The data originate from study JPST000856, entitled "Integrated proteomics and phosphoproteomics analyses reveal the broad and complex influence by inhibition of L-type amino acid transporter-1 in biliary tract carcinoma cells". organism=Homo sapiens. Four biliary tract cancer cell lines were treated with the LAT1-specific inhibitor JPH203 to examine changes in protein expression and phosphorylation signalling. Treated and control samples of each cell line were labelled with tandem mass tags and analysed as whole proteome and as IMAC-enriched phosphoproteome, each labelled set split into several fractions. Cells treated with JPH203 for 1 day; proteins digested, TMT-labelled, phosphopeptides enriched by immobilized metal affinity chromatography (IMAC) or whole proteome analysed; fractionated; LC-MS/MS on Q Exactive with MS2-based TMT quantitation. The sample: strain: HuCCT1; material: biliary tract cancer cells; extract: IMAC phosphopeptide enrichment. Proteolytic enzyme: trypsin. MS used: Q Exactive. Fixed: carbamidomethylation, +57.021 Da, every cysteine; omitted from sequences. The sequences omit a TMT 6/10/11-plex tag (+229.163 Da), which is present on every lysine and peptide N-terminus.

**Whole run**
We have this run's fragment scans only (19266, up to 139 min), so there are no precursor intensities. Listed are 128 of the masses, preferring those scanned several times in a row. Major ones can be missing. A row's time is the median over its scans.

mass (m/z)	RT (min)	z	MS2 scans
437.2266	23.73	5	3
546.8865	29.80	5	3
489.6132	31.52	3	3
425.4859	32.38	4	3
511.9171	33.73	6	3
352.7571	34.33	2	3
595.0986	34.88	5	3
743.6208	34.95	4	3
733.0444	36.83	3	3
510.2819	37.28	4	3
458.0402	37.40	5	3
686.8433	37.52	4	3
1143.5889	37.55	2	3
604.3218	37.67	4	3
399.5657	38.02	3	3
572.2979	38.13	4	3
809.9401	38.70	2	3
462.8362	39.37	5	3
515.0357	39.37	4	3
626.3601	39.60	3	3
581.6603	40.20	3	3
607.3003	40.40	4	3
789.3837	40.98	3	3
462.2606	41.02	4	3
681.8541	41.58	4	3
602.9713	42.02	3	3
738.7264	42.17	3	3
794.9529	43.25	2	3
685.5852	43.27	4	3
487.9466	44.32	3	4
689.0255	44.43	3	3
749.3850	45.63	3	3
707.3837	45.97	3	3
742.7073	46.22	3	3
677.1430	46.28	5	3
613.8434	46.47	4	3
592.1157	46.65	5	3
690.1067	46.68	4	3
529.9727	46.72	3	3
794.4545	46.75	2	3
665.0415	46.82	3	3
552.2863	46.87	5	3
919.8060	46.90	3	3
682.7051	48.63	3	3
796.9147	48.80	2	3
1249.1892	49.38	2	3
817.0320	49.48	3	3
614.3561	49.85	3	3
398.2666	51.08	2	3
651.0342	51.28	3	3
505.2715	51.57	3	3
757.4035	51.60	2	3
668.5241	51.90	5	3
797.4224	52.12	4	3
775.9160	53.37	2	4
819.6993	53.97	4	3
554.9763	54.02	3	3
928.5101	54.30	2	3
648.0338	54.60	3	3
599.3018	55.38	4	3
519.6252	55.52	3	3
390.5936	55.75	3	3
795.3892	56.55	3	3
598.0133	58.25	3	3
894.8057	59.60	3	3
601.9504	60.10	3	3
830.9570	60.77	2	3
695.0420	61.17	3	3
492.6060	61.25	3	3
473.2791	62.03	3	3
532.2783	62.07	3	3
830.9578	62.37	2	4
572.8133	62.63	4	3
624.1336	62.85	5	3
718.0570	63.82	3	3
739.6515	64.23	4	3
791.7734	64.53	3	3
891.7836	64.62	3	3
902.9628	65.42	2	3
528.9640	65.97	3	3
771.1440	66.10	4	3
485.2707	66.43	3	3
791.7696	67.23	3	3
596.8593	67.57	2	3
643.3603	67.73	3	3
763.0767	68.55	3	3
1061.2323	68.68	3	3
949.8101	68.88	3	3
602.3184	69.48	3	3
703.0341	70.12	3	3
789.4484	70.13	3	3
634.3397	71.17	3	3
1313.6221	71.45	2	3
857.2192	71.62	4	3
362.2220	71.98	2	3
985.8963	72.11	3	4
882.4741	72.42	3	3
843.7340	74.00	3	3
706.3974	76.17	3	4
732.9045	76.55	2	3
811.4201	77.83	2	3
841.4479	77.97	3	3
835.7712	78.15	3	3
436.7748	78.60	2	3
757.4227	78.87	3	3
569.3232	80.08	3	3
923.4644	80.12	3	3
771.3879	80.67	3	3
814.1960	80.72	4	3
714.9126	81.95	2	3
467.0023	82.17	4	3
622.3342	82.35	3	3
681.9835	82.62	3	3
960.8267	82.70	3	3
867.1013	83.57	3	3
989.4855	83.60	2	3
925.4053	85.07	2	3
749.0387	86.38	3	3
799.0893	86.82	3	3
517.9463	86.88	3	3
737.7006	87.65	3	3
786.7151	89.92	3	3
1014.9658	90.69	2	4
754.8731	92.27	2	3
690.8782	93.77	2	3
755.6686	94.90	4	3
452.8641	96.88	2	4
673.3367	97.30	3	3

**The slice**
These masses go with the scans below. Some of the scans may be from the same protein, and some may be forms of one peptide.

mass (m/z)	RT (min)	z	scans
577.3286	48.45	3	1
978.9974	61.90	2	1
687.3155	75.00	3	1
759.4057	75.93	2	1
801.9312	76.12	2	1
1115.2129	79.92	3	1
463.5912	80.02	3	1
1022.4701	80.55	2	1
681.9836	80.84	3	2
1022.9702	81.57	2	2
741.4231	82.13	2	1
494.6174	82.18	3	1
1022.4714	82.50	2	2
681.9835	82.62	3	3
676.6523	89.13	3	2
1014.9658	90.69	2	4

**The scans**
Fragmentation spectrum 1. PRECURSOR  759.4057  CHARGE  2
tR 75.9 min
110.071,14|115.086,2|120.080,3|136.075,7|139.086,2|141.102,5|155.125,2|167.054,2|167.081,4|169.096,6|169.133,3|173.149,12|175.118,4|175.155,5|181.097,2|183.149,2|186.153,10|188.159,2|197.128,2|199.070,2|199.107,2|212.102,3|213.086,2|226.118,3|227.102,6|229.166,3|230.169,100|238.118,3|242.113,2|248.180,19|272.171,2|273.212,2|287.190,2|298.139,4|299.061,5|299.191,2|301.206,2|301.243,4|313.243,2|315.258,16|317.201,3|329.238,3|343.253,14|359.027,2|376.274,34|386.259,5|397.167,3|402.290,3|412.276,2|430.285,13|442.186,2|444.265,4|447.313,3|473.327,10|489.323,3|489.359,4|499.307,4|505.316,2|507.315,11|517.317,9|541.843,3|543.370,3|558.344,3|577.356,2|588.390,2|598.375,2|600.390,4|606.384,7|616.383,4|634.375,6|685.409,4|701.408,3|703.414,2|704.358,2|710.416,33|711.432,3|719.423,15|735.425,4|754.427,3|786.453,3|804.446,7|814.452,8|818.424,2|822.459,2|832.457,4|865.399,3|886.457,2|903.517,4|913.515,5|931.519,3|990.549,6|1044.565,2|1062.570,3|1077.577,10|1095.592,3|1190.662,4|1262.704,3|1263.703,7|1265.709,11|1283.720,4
Best hit: ISSVS(+79.97)EVMK, firm
Source protein: MICOS complex subunit MIC60 (IMMT, Q16891)
Labelled peaks:
* 230.169 = tag ion
* 376.274 = y1
* 710.416 = precursor-H3PO4++
* 315.258 = a1
* 343.253 = b1
* 430.285 = b2
* 507.315 = y2
* 1077.577 = y8-H3PO4
* 517.317 = b3
* 814.452 = b6-H3PO4
* 606.384 = y3
* 804.446 = y5-H3PO4
* 990.549 = y7-H3PO4
* 913.515 = b7-H3PO4
* 616.383 = b4
* 685.409 = b5-H3PO4
* 903.517 = y6-H3PO4
* 499.307 = b3-H2O
* 735.425 = y4
* 489.323 = a3
* 402.290 = a2
* 1044.565 = b8-H3PO4
* 412.276 = b2-H2O
* 588.390 = a4
* 598.375 = b4-H2O

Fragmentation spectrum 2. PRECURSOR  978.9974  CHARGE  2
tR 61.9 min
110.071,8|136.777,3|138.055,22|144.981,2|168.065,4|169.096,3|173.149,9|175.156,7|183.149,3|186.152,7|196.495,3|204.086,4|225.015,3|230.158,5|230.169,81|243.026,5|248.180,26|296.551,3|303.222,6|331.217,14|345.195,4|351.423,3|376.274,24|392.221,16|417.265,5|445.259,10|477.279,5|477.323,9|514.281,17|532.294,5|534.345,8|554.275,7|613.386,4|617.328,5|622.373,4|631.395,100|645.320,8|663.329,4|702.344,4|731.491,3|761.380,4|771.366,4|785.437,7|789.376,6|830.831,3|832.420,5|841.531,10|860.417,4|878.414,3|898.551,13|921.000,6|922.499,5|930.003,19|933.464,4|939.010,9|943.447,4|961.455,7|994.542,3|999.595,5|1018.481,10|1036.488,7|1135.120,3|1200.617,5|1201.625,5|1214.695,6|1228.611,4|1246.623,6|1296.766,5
Best hit: TNS(+79.97)MGSATGPLPGTK, fair / TNSMGS(+79.97)ATGPLPGTK, speculative
These differ only in where the modification sits.
Source protein: Zinc finger protein 609 (ZNF609, O15014)
Labelled peaks (top candidate):
* 631.395 = y4
* 230.169 = tag ion
* 376.274 = y1
* 930.003 = precursor-H3PO4++
* 514.281 = b3-H3PO4
* 331.217 = b1
* 898.551 = y7
* 445.259 = b2
* 841.531 = y6
* 1018.481 = b9-H3PO4
* 477.323 = y2
* 645.320 = b4-H3PO4
* 534.345 = y3
* 961.455 = b8-H3PO4
* 789.376 = b6-H3PO4
* 303.222 = a1
* 1214.695 = y11
* 999.595 = y8
* 417.265 = a2
* 1228.611 = b11-H3PO4
* 860.417 = b7-H3PO4
* 702.344 = b5-H3PO4
* 613.386 = y4-H2O

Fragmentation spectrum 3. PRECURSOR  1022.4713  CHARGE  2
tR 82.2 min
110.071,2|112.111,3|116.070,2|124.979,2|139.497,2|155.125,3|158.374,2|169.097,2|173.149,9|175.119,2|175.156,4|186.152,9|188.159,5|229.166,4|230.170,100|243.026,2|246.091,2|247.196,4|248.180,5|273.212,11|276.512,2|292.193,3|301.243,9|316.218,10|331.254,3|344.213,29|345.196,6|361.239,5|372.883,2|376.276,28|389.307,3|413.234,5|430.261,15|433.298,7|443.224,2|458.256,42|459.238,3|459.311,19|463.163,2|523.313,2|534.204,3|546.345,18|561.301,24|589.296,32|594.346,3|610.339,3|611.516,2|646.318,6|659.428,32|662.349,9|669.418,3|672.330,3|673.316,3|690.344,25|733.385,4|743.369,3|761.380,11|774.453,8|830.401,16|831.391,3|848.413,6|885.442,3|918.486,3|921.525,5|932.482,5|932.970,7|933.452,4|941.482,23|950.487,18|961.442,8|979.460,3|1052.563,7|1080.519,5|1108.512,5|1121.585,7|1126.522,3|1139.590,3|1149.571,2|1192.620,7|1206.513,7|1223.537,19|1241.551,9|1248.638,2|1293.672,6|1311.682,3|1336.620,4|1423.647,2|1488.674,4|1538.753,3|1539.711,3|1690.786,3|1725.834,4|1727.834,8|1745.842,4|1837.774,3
Best hit: NNMTASMFDLS(+79.97)M(+15.99)K, good / NNMTAS(+79.97)MFDLSM(+15.99)K, speculative
These differ only in where the modification sits.
Source protein: Rab11 family-interacting protein 1 (RAB11FIP1, Q6WKZ4) (or a close relative)
Labelled peaks (top candidate):
* 230.170 = tag ion
* 458.256 = b2
* 589.296 = b3
* 344.213 = b1
* 376.276 = y1
* 690.344 = b4
* 561.301 = a3
* 459.311 = y2-CH4SO
* 1223.537 = b9-H2O
* 830.401 = b6-H2O
* 430.261 = a2
* 761.380 = b5
* 316.218 = a1
* 1241.551 = b9
* 662.349 = a4
* 961.442 = b7-H2O
* 848.413 = b6
* 1108.512 = b8-H2O
* 1336.620 = b10-H2O
* 733.385 = a5
* 672.330 = b4-H2O
* 979.460 = b7
* 831.391 = b6-NH3
* 1126.522 = b8
* 743.369 = b5-H2O
* 673.316 = b4-NH3
* 1423.647 = b11-H3PO4
* 523.313 = y2

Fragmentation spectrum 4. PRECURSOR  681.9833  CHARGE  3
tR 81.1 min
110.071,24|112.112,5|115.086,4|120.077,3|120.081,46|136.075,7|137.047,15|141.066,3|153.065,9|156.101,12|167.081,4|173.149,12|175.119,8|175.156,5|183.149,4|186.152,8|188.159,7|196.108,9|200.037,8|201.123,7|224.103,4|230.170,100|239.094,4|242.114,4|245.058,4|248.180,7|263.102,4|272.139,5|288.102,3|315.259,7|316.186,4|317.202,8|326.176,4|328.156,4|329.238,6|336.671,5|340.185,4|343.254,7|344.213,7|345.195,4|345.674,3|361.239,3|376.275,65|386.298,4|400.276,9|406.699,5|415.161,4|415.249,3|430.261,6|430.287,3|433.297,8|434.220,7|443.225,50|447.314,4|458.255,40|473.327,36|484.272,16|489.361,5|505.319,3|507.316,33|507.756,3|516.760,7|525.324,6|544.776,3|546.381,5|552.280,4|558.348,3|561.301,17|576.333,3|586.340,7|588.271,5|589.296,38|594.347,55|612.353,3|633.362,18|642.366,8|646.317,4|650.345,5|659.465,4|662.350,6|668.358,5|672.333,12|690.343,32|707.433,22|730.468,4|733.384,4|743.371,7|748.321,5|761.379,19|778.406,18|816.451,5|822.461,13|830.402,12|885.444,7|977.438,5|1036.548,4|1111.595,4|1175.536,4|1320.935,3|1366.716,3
Same neutral mass as scan 3, in a different charge state. A modification may sit on another residue here, which would move the fragments between the two sites. Shared peaks include that scan's b1, b2, b3, b4, b5 and y1.
Best hit: NNMTAS(+79.97)M(+15.99)FDLSMK, firm
Source protein: Rab11 family-interacting protein 1 (RAB11FIP1, Q6WKZ4) (or a close relative)
Labelled peaks:
* 230.170 = tag ion
* 376.275 = y1
* 594.347 = y3
* 120.081 = imm F
* 458.255 = b2
* 589.296 = b3
* 507.316 = y2
* 690.343 = b4
* 707.433 = y4
* 761.379 = b5
* 561.301 = a3
* 822.461 = y5
* 672.333 = b4-H2O
* 830.402 = b6-H3PO4
* 344.213 = b1
* 743.371 = b5-H2O
* 430.261 = a2
* 662.350 = a4
* 977.438 = b7-H3PO4
* 733.384 = a5
* 576.333 = y3-H2O

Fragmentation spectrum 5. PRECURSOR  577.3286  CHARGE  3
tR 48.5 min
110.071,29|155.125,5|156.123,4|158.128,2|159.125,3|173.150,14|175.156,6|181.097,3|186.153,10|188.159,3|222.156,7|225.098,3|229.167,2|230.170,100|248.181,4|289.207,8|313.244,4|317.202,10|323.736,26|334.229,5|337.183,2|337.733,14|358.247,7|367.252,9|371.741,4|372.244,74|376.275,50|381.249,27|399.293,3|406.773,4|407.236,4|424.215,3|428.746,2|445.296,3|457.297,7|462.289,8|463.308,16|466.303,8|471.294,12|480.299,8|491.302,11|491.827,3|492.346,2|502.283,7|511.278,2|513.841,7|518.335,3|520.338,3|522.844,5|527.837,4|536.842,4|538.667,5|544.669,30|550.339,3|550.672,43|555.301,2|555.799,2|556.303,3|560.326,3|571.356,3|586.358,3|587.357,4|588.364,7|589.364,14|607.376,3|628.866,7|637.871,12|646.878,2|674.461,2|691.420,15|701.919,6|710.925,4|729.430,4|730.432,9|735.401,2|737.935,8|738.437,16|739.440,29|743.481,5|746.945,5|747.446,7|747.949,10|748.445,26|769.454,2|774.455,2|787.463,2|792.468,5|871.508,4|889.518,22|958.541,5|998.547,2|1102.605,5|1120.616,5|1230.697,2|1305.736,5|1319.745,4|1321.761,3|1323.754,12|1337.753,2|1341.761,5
Best hit: SKS(+79.97)PTISDK, firm
Source protein: Zinc finger protein 609 (ZNF609, O15014)
Labelled peaks:
* 230.170 = tag ion
* 372.244 = b3-H3PO4++
* 376.275 = y1
* 544.669 = precursor-H3PO4+++
* 889.518 = y6
* 691.420 = y4
* 337.733 = b2++
* 471.294 = b5-H3PO4++
* 491.302 = y2
* 317.202 = b1
* 289.207 = a1
* 628.866 = b8-H3PO4++
* 958.541 = y7-H3PO4
* 792.468 = y5
* 743.481 = b3-H3PO4
* 871.508 = y6-H2O
* 527.837 = b6-H3PO4++
* 571.356 = b7-H3PO4++
* 560.326 = y3-H2O
* 674.461 = b2
* 774.455 = y5-H2O
* 511.278 = b5-H2O++

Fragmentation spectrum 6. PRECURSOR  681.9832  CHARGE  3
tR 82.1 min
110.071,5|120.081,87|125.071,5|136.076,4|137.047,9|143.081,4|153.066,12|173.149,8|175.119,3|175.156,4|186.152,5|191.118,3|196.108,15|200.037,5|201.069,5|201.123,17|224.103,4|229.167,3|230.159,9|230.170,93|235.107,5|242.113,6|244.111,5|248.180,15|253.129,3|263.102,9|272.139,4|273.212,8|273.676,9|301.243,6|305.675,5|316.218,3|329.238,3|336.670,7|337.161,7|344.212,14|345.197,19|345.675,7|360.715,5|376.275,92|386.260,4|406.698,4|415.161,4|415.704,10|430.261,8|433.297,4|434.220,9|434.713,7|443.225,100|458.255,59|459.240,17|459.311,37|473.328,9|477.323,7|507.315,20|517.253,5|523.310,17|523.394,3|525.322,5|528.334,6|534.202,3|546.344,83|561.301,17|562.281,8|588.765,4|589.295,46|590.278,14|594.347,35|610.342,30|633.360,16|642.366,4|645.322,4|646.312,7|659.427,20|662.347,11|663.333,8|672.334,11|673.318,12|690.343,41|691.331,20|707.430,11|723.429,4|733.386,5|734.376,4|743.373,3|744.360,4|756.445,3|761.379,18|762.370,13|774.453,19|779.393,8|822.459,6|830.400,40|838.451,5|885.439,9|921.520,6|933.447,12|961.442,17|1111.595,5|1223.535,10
The same neutral mass as scan 3, at another charge and at about the same time. A modification may sit on another residue here, which would move the fragments between the two sites. Recurring here: scan 3's b1, b2, b3, b4, b5, y1 and y2.
Best hit: NNMTAS(+79.97)MFDLSM(+15.99)K, firm
Source protein: Rab11 family-interacting protein 1 (RAB11FIP1, Q6WKZ4) (or a close relative)
Labelled peaks:
* 230.170 = tag ion
* 376.275 = y1
* 120.081 = imm F
* 546.344 = y3-CH4SO
* 458.255 = b2
* 589.295 = b3
* 690.343 = b4
* 830.400 = b6-H3PO4
* 459.311 = y2-CH4SO
* 610.342 = y3
* 659.427 = y4-CH4SO
* 774.453 = y5-CH4SO
* 761.379 = b5
* 561.301 = a3
* 523.310 = y2
* 961.442 = b7-H3PO4
* 344.212 = b1
* 673.318 = b4-NH3
* 672.334 = b4-H2O
* 662.347 = a4
* 1223.535 = b9-H3PO4
* 273.676 = y3-CH4SO++
* 430.261 = a2
* 921.520 = y6-CH4SO
* 305.675 = y3++
* 733.386 = a5
* 838.451 = y5
* 723.429 = y4
* 744.360 = b5-NH3
* 743.373 = b5-H2O
* 316.218 = a1

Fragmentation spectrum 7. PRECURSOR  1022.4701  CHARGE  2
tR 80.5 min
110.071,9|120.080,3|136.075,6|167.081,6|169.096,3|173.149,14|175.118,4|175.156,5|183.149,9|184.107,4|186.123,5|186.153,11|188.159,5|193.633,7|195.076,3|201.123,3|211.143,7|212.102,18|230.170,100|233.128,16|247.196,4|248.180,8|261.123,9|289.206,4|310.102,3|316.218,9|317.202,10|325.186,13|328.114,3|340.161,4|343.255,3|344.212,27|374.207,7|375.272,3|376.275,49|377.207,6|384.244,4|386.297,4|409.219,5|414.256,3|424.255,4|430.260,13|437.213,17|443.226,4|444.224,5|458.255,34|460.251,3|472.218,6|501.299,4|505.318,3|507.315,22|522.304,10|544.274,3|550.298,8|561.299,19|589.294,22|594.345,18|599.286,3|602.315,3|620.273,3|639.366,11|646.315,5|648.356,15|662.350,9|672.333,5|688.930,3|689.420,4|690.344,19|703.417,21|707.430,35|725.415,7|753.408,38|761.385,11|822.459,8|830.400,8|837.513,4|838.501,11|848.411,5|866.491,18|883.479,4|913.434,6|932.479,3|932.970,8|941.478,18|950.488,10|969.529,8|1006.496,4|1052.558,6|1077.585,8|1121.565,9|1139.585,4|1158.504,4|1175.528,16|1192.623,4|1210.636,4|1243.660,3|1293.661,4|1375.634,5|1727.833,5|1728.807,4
The same neutral mass as scan 6, in a different charge state, but 2 min earlier. A modification may sit on another residue here, which would move the fragments between the two sites. Shared peaks include scan 6's b1, b2, b3, b4, b5 and y1.
Best hit: NNMTAS(+79.97)M(+15.99)FDLSMK, firm
Source protein: Rab11 family-interacting protein 1 (RAB11FIP1, Q6WKZ4) (or a close relative)
Labelled peaks:
* 230.170 = tag ion
* 376.275 = y1
* 707.430 = y4
* 458.255 = b2
* 344.212 = b1
* 507.315 = y2
* 589.294 = b3
* 690.344 = b4
* 561.299 = a3
* 594.345 = y3
* 430.260 = a2
* 761.385 = b5
* 662.350 = a4
* 316.218 = a1
* 822.459 = y5
* 830.400 = b6-H3PO4
* 969.529 = y6
* 1052.558 = y7-CH4SO
* 672.333 = b4-H2O
* 689.420 = y4-H2O
* 120.080 = imm F

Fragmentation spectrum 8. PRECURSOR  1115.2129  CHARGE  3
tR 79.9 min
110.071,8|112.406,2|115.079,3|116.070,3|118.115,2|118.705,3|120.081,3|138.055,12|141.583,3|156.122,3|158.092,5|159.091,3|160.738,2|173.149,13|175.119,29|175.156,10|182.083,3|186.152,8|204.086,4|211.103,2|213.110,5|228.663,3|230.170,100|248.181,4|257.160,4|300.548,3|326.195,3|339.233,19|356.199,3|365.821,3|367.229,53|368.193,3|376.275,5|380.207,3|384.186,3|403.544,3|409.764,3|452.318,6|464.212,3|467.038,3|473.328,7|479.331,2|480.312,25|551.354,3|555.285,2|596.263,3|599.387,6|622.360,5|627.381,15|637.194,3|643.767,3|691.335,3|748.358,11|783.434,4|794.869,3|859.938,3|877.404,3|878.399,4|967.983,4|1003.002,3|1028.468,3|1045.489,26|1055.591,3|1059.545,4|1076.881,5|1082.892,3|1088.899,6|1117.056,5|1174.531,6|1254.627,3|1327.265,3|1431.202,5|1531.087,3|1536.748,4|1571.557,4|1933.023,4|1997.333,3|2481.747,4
Best hit: HLFSS(+79.97)TENLAAGSWKEPAEGGGLSSDR with an M+2 precursor, speculative / HLFS(+79.97)STENLAAGSWKEPAEGGGLSSDR with an M+2 precursor, speculative / HLFSST(+79.97)ENLAAGSWKEPAEGGGLSSDR with an M+2 precursor, speculative / HLFSSTENLAAGS(+79.97)WKEPAEGGGLSSDR with an M+2 precursor, speculative
These differ only in where the modification sits.
Source protein: Rab11 family-interacting protein 1 (RAB11FIP1, Q6WKZ4)
Labelled peaks (top candidate):
* 230.170 = tag ion
* 367.229 = b1
* 175.119 = y1
* 1045.489 = y11
* 480.312 = b2
* 339.233 = a1
* 627.381 = b3
* 748.358 = y8
* 110.071 = imm H
* 452.318 = a2
* 599.387 = a3
* 1174.531 = y12
* 158.092 = y1-NH3
* 1431.202 = b23-NH3++
* 783.434 = b5-H3PO4
* 464.212 = y4
* 877.404 = y9
* 1028.468 = y11-NH3
* 120.081 = imm F
* 691.335 = y7
* 159.091 = imm W

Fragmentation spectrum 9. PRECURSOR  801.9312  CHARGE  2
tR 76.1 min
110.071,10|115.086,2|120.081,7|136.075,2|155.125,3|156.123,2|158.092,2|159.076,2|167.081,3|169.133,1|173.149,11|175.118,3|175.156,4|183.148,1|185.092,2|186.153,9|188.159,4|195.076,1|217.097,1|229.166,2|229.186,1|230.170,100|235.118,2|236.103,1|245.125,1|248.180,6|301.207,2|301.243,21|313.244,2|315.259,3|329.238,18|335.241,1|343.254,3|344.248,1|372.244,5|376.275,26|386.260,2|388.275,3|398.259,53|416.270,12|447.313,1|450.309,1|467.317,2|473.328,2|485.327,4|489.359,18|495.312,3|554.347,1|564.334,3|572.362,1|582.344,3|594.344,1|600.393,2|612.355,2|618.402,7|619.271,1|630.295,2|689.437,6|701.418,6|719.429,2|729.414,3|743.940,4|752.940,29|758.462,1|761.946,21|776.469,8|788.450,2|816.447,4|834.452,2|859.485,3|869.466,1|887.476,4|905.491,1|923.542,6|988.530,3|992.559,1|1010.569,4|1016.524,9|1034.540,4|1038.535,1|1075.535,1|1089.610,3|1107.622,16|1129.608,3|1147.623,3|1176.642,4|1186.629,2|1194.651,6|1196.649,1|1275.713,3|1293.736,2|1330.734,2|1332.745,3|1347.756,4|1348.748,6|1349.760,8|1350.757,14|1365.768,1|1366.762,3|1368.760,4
Best hit: VS(+79.97)PSFSAELK, firm
Source protein: Origin recognition complex subunit 2 (ORC2, Q13416)
Labelled peaks:
* 230.170 = tag ion
* 398.259 = b2-H3PO4
* 752.940 = precursor-H3PO4++
* 376.275 = y1
* 301.243 = a1
* 329.238 = b1
* 489.359 = y2
* 1107.622 = y8
* 1016.524 = b8-H3PO4
* 776.469 = y5
* 120.081 = imm F
* 618.402 = y3
* 923.542 = y6
* 689.437 = y4
* 1010.569 = y7
* 1176.642 = y9-H3PO4
* 887.476 = b7-H3PO4
* 816.447 = b6-H3PO4
* 495.312 = b3-H3PO4
* 1089.610 = y8-H2O
* 167.081 = int. PS-H2O
* 582.344 = b4-H3PO4
* 1129.608 = b9-H3PO4
* 729.414 = b5-H3PO4
* 185.092 = int. PS
* 600.393 = y3-H2O
* 159.076 = int. SA
* 758.462 = y5-H2O
* 992.559 = y7-H2O
* 619.271 = int. PSFSAE

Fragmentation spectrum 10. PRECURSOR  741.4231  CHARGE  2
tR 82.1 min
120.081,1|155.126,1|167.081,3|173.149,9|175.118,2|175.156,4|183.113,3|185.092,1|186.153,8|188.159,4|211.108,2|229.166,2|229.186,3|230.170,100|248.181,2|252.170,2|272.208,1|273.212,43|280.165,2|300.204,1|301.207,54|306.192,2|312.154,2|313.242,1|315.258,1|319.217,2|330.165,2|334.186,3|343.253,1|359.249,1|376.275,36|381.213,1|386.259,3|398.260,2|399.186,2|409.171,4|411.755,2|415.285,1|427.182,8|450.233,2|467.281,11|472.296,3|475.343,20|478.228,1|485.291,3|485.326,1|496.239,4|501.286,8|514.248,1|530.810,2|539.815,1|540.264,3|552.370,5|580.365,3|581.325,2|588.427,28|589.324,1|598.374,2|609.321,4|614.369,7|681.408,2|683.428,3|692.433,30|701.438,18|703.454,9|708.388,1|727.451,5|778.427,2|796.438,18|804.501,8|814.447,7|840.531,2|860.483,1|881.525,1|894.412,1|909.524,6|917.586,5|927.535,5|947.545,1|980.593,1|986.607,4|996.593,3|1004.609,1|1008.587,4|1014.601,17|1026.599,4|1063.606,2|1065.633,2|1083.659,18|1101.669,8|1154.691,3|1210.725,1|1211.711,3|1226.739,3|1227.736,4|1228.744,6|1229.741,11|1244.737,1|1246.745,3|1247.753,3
Best hit: APS(+79.97)LTDLVK, good / APSLT(+79.97)DLVK, speculative
These differ only in where the modification sits.
Source protein: Zinc finger protein 609 (ZNF609, O15014)
Labelled peaks (top candidate):
* 230.170 = tag ion
* 301.207 = b1
* 273.212 = a1
* 376.275 = y1
* 692.433 = precursor-H3PO4++
* 588.427 = y3
* 475.343 = y2
* 796.438 = b6-H3PO4
* 1083.659 = y8-H3PO4
* 467.281 = b3-H3PO4
* 703.454 = y4
* 804.501 = y5
* 909.524 = b7-H3PO4
* 917.586 = y6
* 986.607 = y7-H3PO4
* 1008.587 = b8-H3PO4
* 580.365 = b4-H3PO4
* 681.408 = b5-H3PO4
* 398.260 = b2
* 330.165 = int. LTD
* 312.154 = int. LTD-H2O
* 359.249 = y1-NH3
* 894.412 = b6

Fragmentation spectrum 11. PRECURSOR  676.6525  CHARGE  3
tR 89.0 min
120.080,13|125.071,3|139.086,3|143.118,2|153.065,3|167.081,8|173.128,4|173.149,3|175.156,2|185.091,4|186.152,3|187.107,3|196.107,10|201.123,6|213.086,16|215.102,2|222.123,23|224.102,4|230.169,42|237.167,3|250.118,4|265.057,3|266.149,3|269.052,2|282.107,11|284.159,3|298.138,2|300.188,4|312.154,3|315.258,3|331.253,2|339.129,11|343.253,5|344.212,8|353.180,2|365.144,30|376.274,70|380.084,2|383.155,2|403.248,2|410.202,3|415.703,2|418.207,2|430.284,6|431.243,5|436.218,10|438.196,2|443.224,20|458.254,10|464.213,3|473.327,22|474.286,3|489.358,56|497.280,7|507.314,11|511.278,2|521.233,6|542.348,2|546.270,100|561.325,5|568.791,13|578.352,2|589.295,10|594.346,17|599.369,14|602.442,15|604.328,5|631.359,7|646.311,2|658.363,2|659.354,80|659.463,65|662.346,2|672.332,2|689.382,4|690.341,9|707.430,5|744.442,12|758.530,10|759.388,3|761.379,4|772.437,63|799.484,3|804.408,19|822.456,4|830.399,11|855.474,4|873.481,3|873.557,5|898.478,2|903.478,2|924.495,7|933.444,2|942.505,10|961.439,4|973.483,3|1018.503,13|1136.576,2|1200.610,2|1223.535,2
Relative to scan 7, this peptide measures about 15.99 Da lighter. Recurring here: scan 7's b3, b4, b5, y1, y2, y3, y4 and y5.
Best hit: NNMTAS(+79.97)MFDLSMK, firm
Source protein: Rab11 family-interacting protein 1 (RAB11FIP1, Q6WKZ4) (or a close relative)
Labelled peaks:
* 376.274 = y1
* 230.169 = tag ion
* 594.346 = y3
* 120.080 = imm F
* 830.399 = b6-H3PO4
* 507.314 = y2
* 589.295 = b3
* 458.254 = b2
* 690.341 = b4
* 344.212 = b1
* 707.430 = y4
* 761.379 = b5
* 822.456 = y5
* 961.439 = b7-H3PO4
* 672.332 = b4-H2O
* 1223.535 = b9-H3PO4
* 662.346 = a4

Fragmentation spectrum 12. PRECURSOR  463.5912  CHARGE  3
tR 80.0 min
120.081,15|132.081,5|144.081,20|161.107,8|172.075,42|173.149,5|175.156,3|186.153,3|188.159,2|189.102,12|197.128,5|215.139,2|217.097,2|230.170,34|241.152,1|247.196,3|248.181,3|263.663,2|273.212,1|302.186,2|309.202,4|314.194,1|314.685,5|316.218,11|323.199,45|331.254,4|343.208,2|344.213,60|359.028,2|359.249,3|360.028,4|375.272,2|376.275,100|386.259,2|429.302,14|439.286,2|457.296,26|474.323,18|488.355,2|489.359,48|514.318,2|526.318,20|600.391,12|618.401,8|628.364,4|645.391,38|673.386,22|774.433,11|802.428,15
Best hit: NLS(+79.97)FEIK, firm
Source protein: Tyrosine-protein phosphatase non-receptor type 12 (PTPN12, Q05209)
Labelled peaks:
* 376.275 = y1
* 344.213 = b1
* 489.359 = y2
* 230.170 = tag ion
* 457.296 = b2
* 673.386 = b4-H3PO4
* 526.318 = b3-H3PO4
* 120.081 = imm F
* 802.428 = b5-H3PO4
* 429.302 = a2
* 600.391 = y3-H2O
* 316.218 = a1
* 618.401 = y3
* 359.249 = y1-NH3
* 439.286 = b2-H2O

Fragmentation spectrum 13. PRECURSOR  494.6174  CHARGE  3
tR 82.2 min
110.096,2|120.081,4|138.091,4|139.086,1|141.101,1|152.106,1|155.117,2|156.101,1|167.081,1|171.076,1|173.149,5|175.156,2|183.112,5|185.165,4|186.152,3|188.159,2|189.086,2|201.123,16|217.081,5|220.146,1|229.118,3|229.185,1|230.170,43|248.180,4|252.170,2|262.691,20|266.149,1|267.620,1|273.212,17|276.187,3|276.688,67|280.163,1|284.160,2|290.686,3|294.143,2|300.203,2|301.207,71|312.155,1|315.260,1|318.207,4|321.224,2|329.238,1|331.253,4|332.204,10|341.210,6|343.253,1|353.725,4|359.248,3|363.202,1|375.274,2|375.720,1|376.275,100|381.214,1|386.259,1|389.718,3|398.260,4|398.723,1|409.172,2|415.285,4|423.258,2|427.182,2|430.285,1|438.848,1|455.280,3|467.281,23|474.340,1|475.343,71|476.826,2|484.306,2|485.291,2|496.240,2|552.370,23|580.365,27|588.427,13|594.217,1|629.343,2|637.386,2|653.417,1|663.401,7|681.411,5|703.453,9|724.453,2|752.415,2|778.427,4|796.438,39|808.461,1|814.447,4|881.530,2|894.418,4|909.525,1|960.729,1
The same neutral mass as scan 10, in a different charge state and at about the same time. Shared peaks include that scan's b1, b2, b6, y1, y2, y3 and y4.
Best hit: APS(+79.97)LTDLVK, good / APSLT(+79.97)DLVK, speculative
These differ only in where the modification sits.
Source protein: Zinc finger protein 609 (ZNF609, O15014)
Labelled peaks (top candidate):
* 376.275 = y1
* 301.207 = b1
* 475.343 = y2
* 230.170 = tag ion
* 796.438 = b6-H3PO4
* 580.365 = b4-H3PO4
* 467.281 = b3-H3PO4
* 273.212 = a1
* 201.123 = int. DL-CO
* 588.427 = y3
* 703.453 = y4
* 681.411 = b5-H3PO4
* 217.081 = int. TD
* 894.418 = b6
* 398.260 = b2
* 359.248 = y1-NH3
* 229.118 = int. DL
* 189.086 = int. TD-CO
* 909.525 = b7-H3PO4
* 594.217 = int. PS(+79.97)LTD

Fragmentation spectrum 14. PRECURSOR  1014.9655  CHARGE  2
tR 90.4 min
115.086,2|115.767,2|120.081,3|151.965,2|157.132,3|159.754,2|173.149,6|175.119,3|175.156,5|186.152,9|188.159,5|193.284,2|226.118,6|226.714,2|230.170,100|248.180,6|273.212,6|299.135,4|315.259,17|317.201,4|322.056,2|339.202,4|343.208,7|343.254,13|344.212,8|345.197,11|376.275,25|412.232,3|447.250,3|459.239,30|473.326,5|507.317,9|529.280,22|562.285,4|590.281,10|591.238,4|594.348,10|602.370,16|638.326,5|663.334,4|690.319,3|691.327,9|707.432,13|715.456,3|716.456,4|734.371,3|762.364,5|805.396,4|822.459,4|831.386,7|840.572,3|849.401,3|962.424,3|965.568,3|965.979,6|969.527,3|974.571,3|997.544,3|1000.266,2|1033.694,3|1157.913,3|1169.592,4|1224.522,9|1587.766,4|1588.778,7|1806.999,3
Compared with scan 11, this peptide measures about 0.98 Da heavier. Recurring here: that scan's b1, y1, y2, y3, y4 and y5. Moved by the same mass: that scan's b2 to 459.239, b3 to 590.281.
Best hit: NN(+0.98)MT(+79.97)ASMFDLSMK, tentative / N(+0.98)NMT(+79.97)ASMFDLSMK, speculative
Source protein: Rab11 family-interacting protein 1 (RAB11FIP1, Q6WKZ4) (or a close relative)
Labelled peaks (top candidate):
* 230.170 = tag ion
* 459.239 = b2
* 376.275 = y1
* 707.432 = y4
* 594.348 = y3
* 590.281 = b3
* 507.317 = y2
* 1224.522 = b9-H3PO4
* 344.212 = b1
* 831.386 = b6-H3PO4
* 965.979 = precursor-H3PO4++
* 1169.592 = y8-H2O
* 822.459 = y5
* 562.285 = a3
* 120.081 = imm F
* 969.527 = y6
* 962.424 = b7-H3PO4

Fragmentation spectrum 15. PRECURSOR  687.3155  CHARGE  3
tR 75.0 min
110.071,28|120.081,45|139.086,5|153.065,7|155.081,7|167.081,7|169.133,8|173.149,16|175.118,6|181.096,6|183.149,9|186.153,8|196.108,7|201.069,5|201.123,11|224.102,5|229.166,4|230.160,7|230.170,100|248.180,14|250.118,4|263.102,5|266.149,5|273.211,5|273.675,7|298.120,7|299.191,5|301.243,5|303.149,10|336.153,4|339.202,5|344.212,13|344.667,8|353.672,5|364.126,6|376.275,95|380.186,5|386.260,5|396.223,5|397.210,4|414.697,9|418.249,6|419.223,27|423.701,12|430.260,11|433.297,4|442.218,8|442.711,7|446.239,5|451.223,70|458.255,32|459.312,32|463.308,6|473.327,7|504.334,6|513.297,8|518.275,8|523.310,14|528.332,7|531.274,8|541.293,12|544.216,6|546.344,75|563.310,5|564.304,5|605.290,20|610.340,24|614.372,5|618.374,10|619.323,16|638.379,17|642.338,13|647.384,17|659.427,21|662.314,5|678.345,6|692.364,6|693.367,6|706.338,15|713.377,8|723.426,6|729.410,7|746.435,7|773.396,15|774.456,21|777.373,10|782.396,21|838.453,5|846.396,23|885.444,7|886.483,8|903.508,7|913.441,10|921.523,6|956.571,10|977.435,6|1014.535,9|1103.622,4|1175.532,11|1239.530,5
Relative to scan 4, the neutral mass is about 16.00 Da heavier. Recurring here: scan 4's b1, b2 and y1. Moved by the same mass: that scan's b3 to 605.290, b4 to 706.338, b5 to 777.373, y2 to 523.310, y3 to 610.340.
Best hit: NNM(+15.99)TAS(+79.97)MFDLSM(+15.99)K, firm
Source protein: Rab11 family-interacting protein 1 (RAB11FIP1, Q6WKZ4) (or a close relative)
Labelled peaks:
* 230.170 = tag ion
* 376.275 = y1
* 546.344 = y3-CH4SO
* 120.081 = imm F
* 459.312 = y2-CH4SO
* 458.255 = b2
* 610.340 = y3
* 846.396 = b6-H3PO4
* 659.427 = y4-CH4SO
* 774.456 = y5-CH4SO
* 605.290 = b3
* 706.338 = b4
* 523.310 = y2
* 344.212 = b1
* 642.338 = b4-CH4SO
* 541.293 = b3-CH4SO
* 430.260 = a2
* 777.373 = b5
* 713.377 = b5-CH4SO
* 921.523 = y6-CH4SO
* 678.345 = a4
* 723.426 = y4
* 977.435 = b7-H3PO4
* 1239.530 = b9-H3PO4
* 838.453 = y5

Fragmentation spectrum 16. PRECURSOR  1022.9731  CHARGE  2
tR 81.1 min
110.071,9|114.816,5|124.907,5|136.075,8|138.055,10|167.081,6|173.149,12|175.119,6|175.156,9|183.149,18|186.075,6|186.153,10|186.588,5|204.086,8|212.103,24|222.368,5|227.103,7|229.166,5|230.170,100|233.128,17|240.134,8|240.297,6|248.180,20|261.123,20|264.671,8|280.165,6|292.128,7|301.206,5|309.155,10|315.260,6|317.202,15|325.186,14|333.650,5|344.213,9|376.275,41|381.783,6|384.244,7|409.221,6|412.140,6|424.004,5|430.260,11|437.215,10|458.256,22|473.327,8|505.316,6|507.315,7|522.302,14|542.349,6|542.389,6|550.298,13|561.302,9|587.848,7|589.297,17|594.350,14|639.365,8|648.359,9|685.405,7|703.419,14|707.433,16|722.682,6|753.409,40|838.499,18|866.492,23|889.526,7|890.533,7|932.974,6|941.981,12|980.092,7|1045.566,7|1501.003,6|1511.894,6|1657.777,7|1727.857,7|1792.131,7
Best hit: NNMT(+79.97)ASM(+15.99)FDLSMK with an M+1 precursor, tentative / NNMTAS(+79.97)M(+15.99)FDLSMK with an M+1 precursor, speculative
These differ only in where the modification sits.
Source protein: Rab11 family-interacting protein 1 (RAB11FIP1, Q6WKZ4) (or a close relative)
Labelled peaks (top candidate):
* 230.170 = tag ion
* 376.275 = y1
* 458.256 = b2
* 589.297 = b3
* 707.433 = y4
* 594.350 = y3
* 430.260 = a2
* 344.213 = b1
* 561.302 = a3
* 507.315 = y2

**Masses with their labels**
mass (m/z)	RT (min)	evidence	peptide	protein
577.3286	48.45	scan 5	SKS(+79.97)PTISDK	ZNF609
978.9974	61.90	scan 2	TNS(+79.97)MGSATGPLPGTK (site uncertain)	ZNF609
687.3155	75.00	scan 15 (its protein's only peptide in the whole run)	NNM(+15.99)TAS(+79.97)MFDLSM(+15.99)K	RAB11FIP1 (or a close relative) (rests on one peptide)
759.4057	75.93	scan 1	ISSVS(+79.97)EVMK	IMMT
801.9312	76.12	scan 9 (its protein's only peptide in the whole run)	VS(+79.97)PSFSAELK	ORC2 (rests on one peptide)
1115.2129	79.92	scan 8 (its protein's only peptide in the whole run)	HLFSS(+79.97)TENLAAGSWKEPAEGGGLSSDR with an M+2 precursor (site uncertain)	RAB11FIP1 (rests on one peptide)
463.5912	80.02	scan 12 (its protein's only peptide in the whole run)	NLS(+79.97)FEIK	PTPN12 (rests on one peptide)
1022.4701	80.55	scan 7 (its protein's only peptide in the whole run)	NNMTAS(+79.97)M(+15.99)FDLSMK	RAB11FIP1 (or a close relative) (rests on one peptide)
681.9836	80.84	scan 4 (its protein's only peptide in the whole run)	NNMTAS(+79.97)M(+15.99)FDLSMK	RAB11FIP1 (or a close relative) (rests on one peptide)
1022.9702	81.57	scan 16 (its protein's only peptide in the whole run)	NNMT(+79.97)ASM(+15.99)FDLSMK with an M+1 precursor (site uncertain)	RAB11FIP1 (or a close relative) (rests on one peptide)
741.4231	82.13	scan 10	APS(+79.97)LTDLVK (site uncertain)	ZNF609
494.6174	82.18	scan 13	APS(+79.97)LTDLVK (site uncertain)	ZNF609
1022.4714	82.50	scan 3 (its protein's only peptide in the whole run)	NNMTASMFDLS(+79.97)M(+15.99)K (site uncertain)	RAB11FIP1 (or a close relative) (rests on one peptide)
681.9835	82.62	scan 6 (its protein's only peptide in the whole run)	NNMTAS(+79.97)MFDLSM(+15.99)K	RAB11FIP1 (or a close relative) (rests on one peptide)
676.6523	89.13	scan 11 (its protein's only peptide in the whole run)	NNMTAS(+79.97)MFDLSMK	RAB11FIP1 (or a close relative) (rests on one peptide)
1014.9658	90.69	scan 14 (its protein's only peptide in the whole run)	NN(+0.98)MT(+79.97)ASMFDLSMK (uncertain)	RAB11FIP1 (or a close relative) (rests on one peptide)

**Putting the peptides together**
- Scans 2, 5, 10 and 13: 3 peptides of Zinc finger protein 609 (ZNF609, O15014). These scans cover residues 465-479, 1053-1061 and 1311-1319 of its 1411 residues.
- Scans 3, 4, 6, 7, 8, 11, 14, 15 and 16: 2 peptides of Rab11 family-interacting protein 1 (RAB11FIP1, Q6WKZ4). These scans cover residues 151-163 and 353-379 of its 1283 residues. 1 of the peptides could also come from a close relative.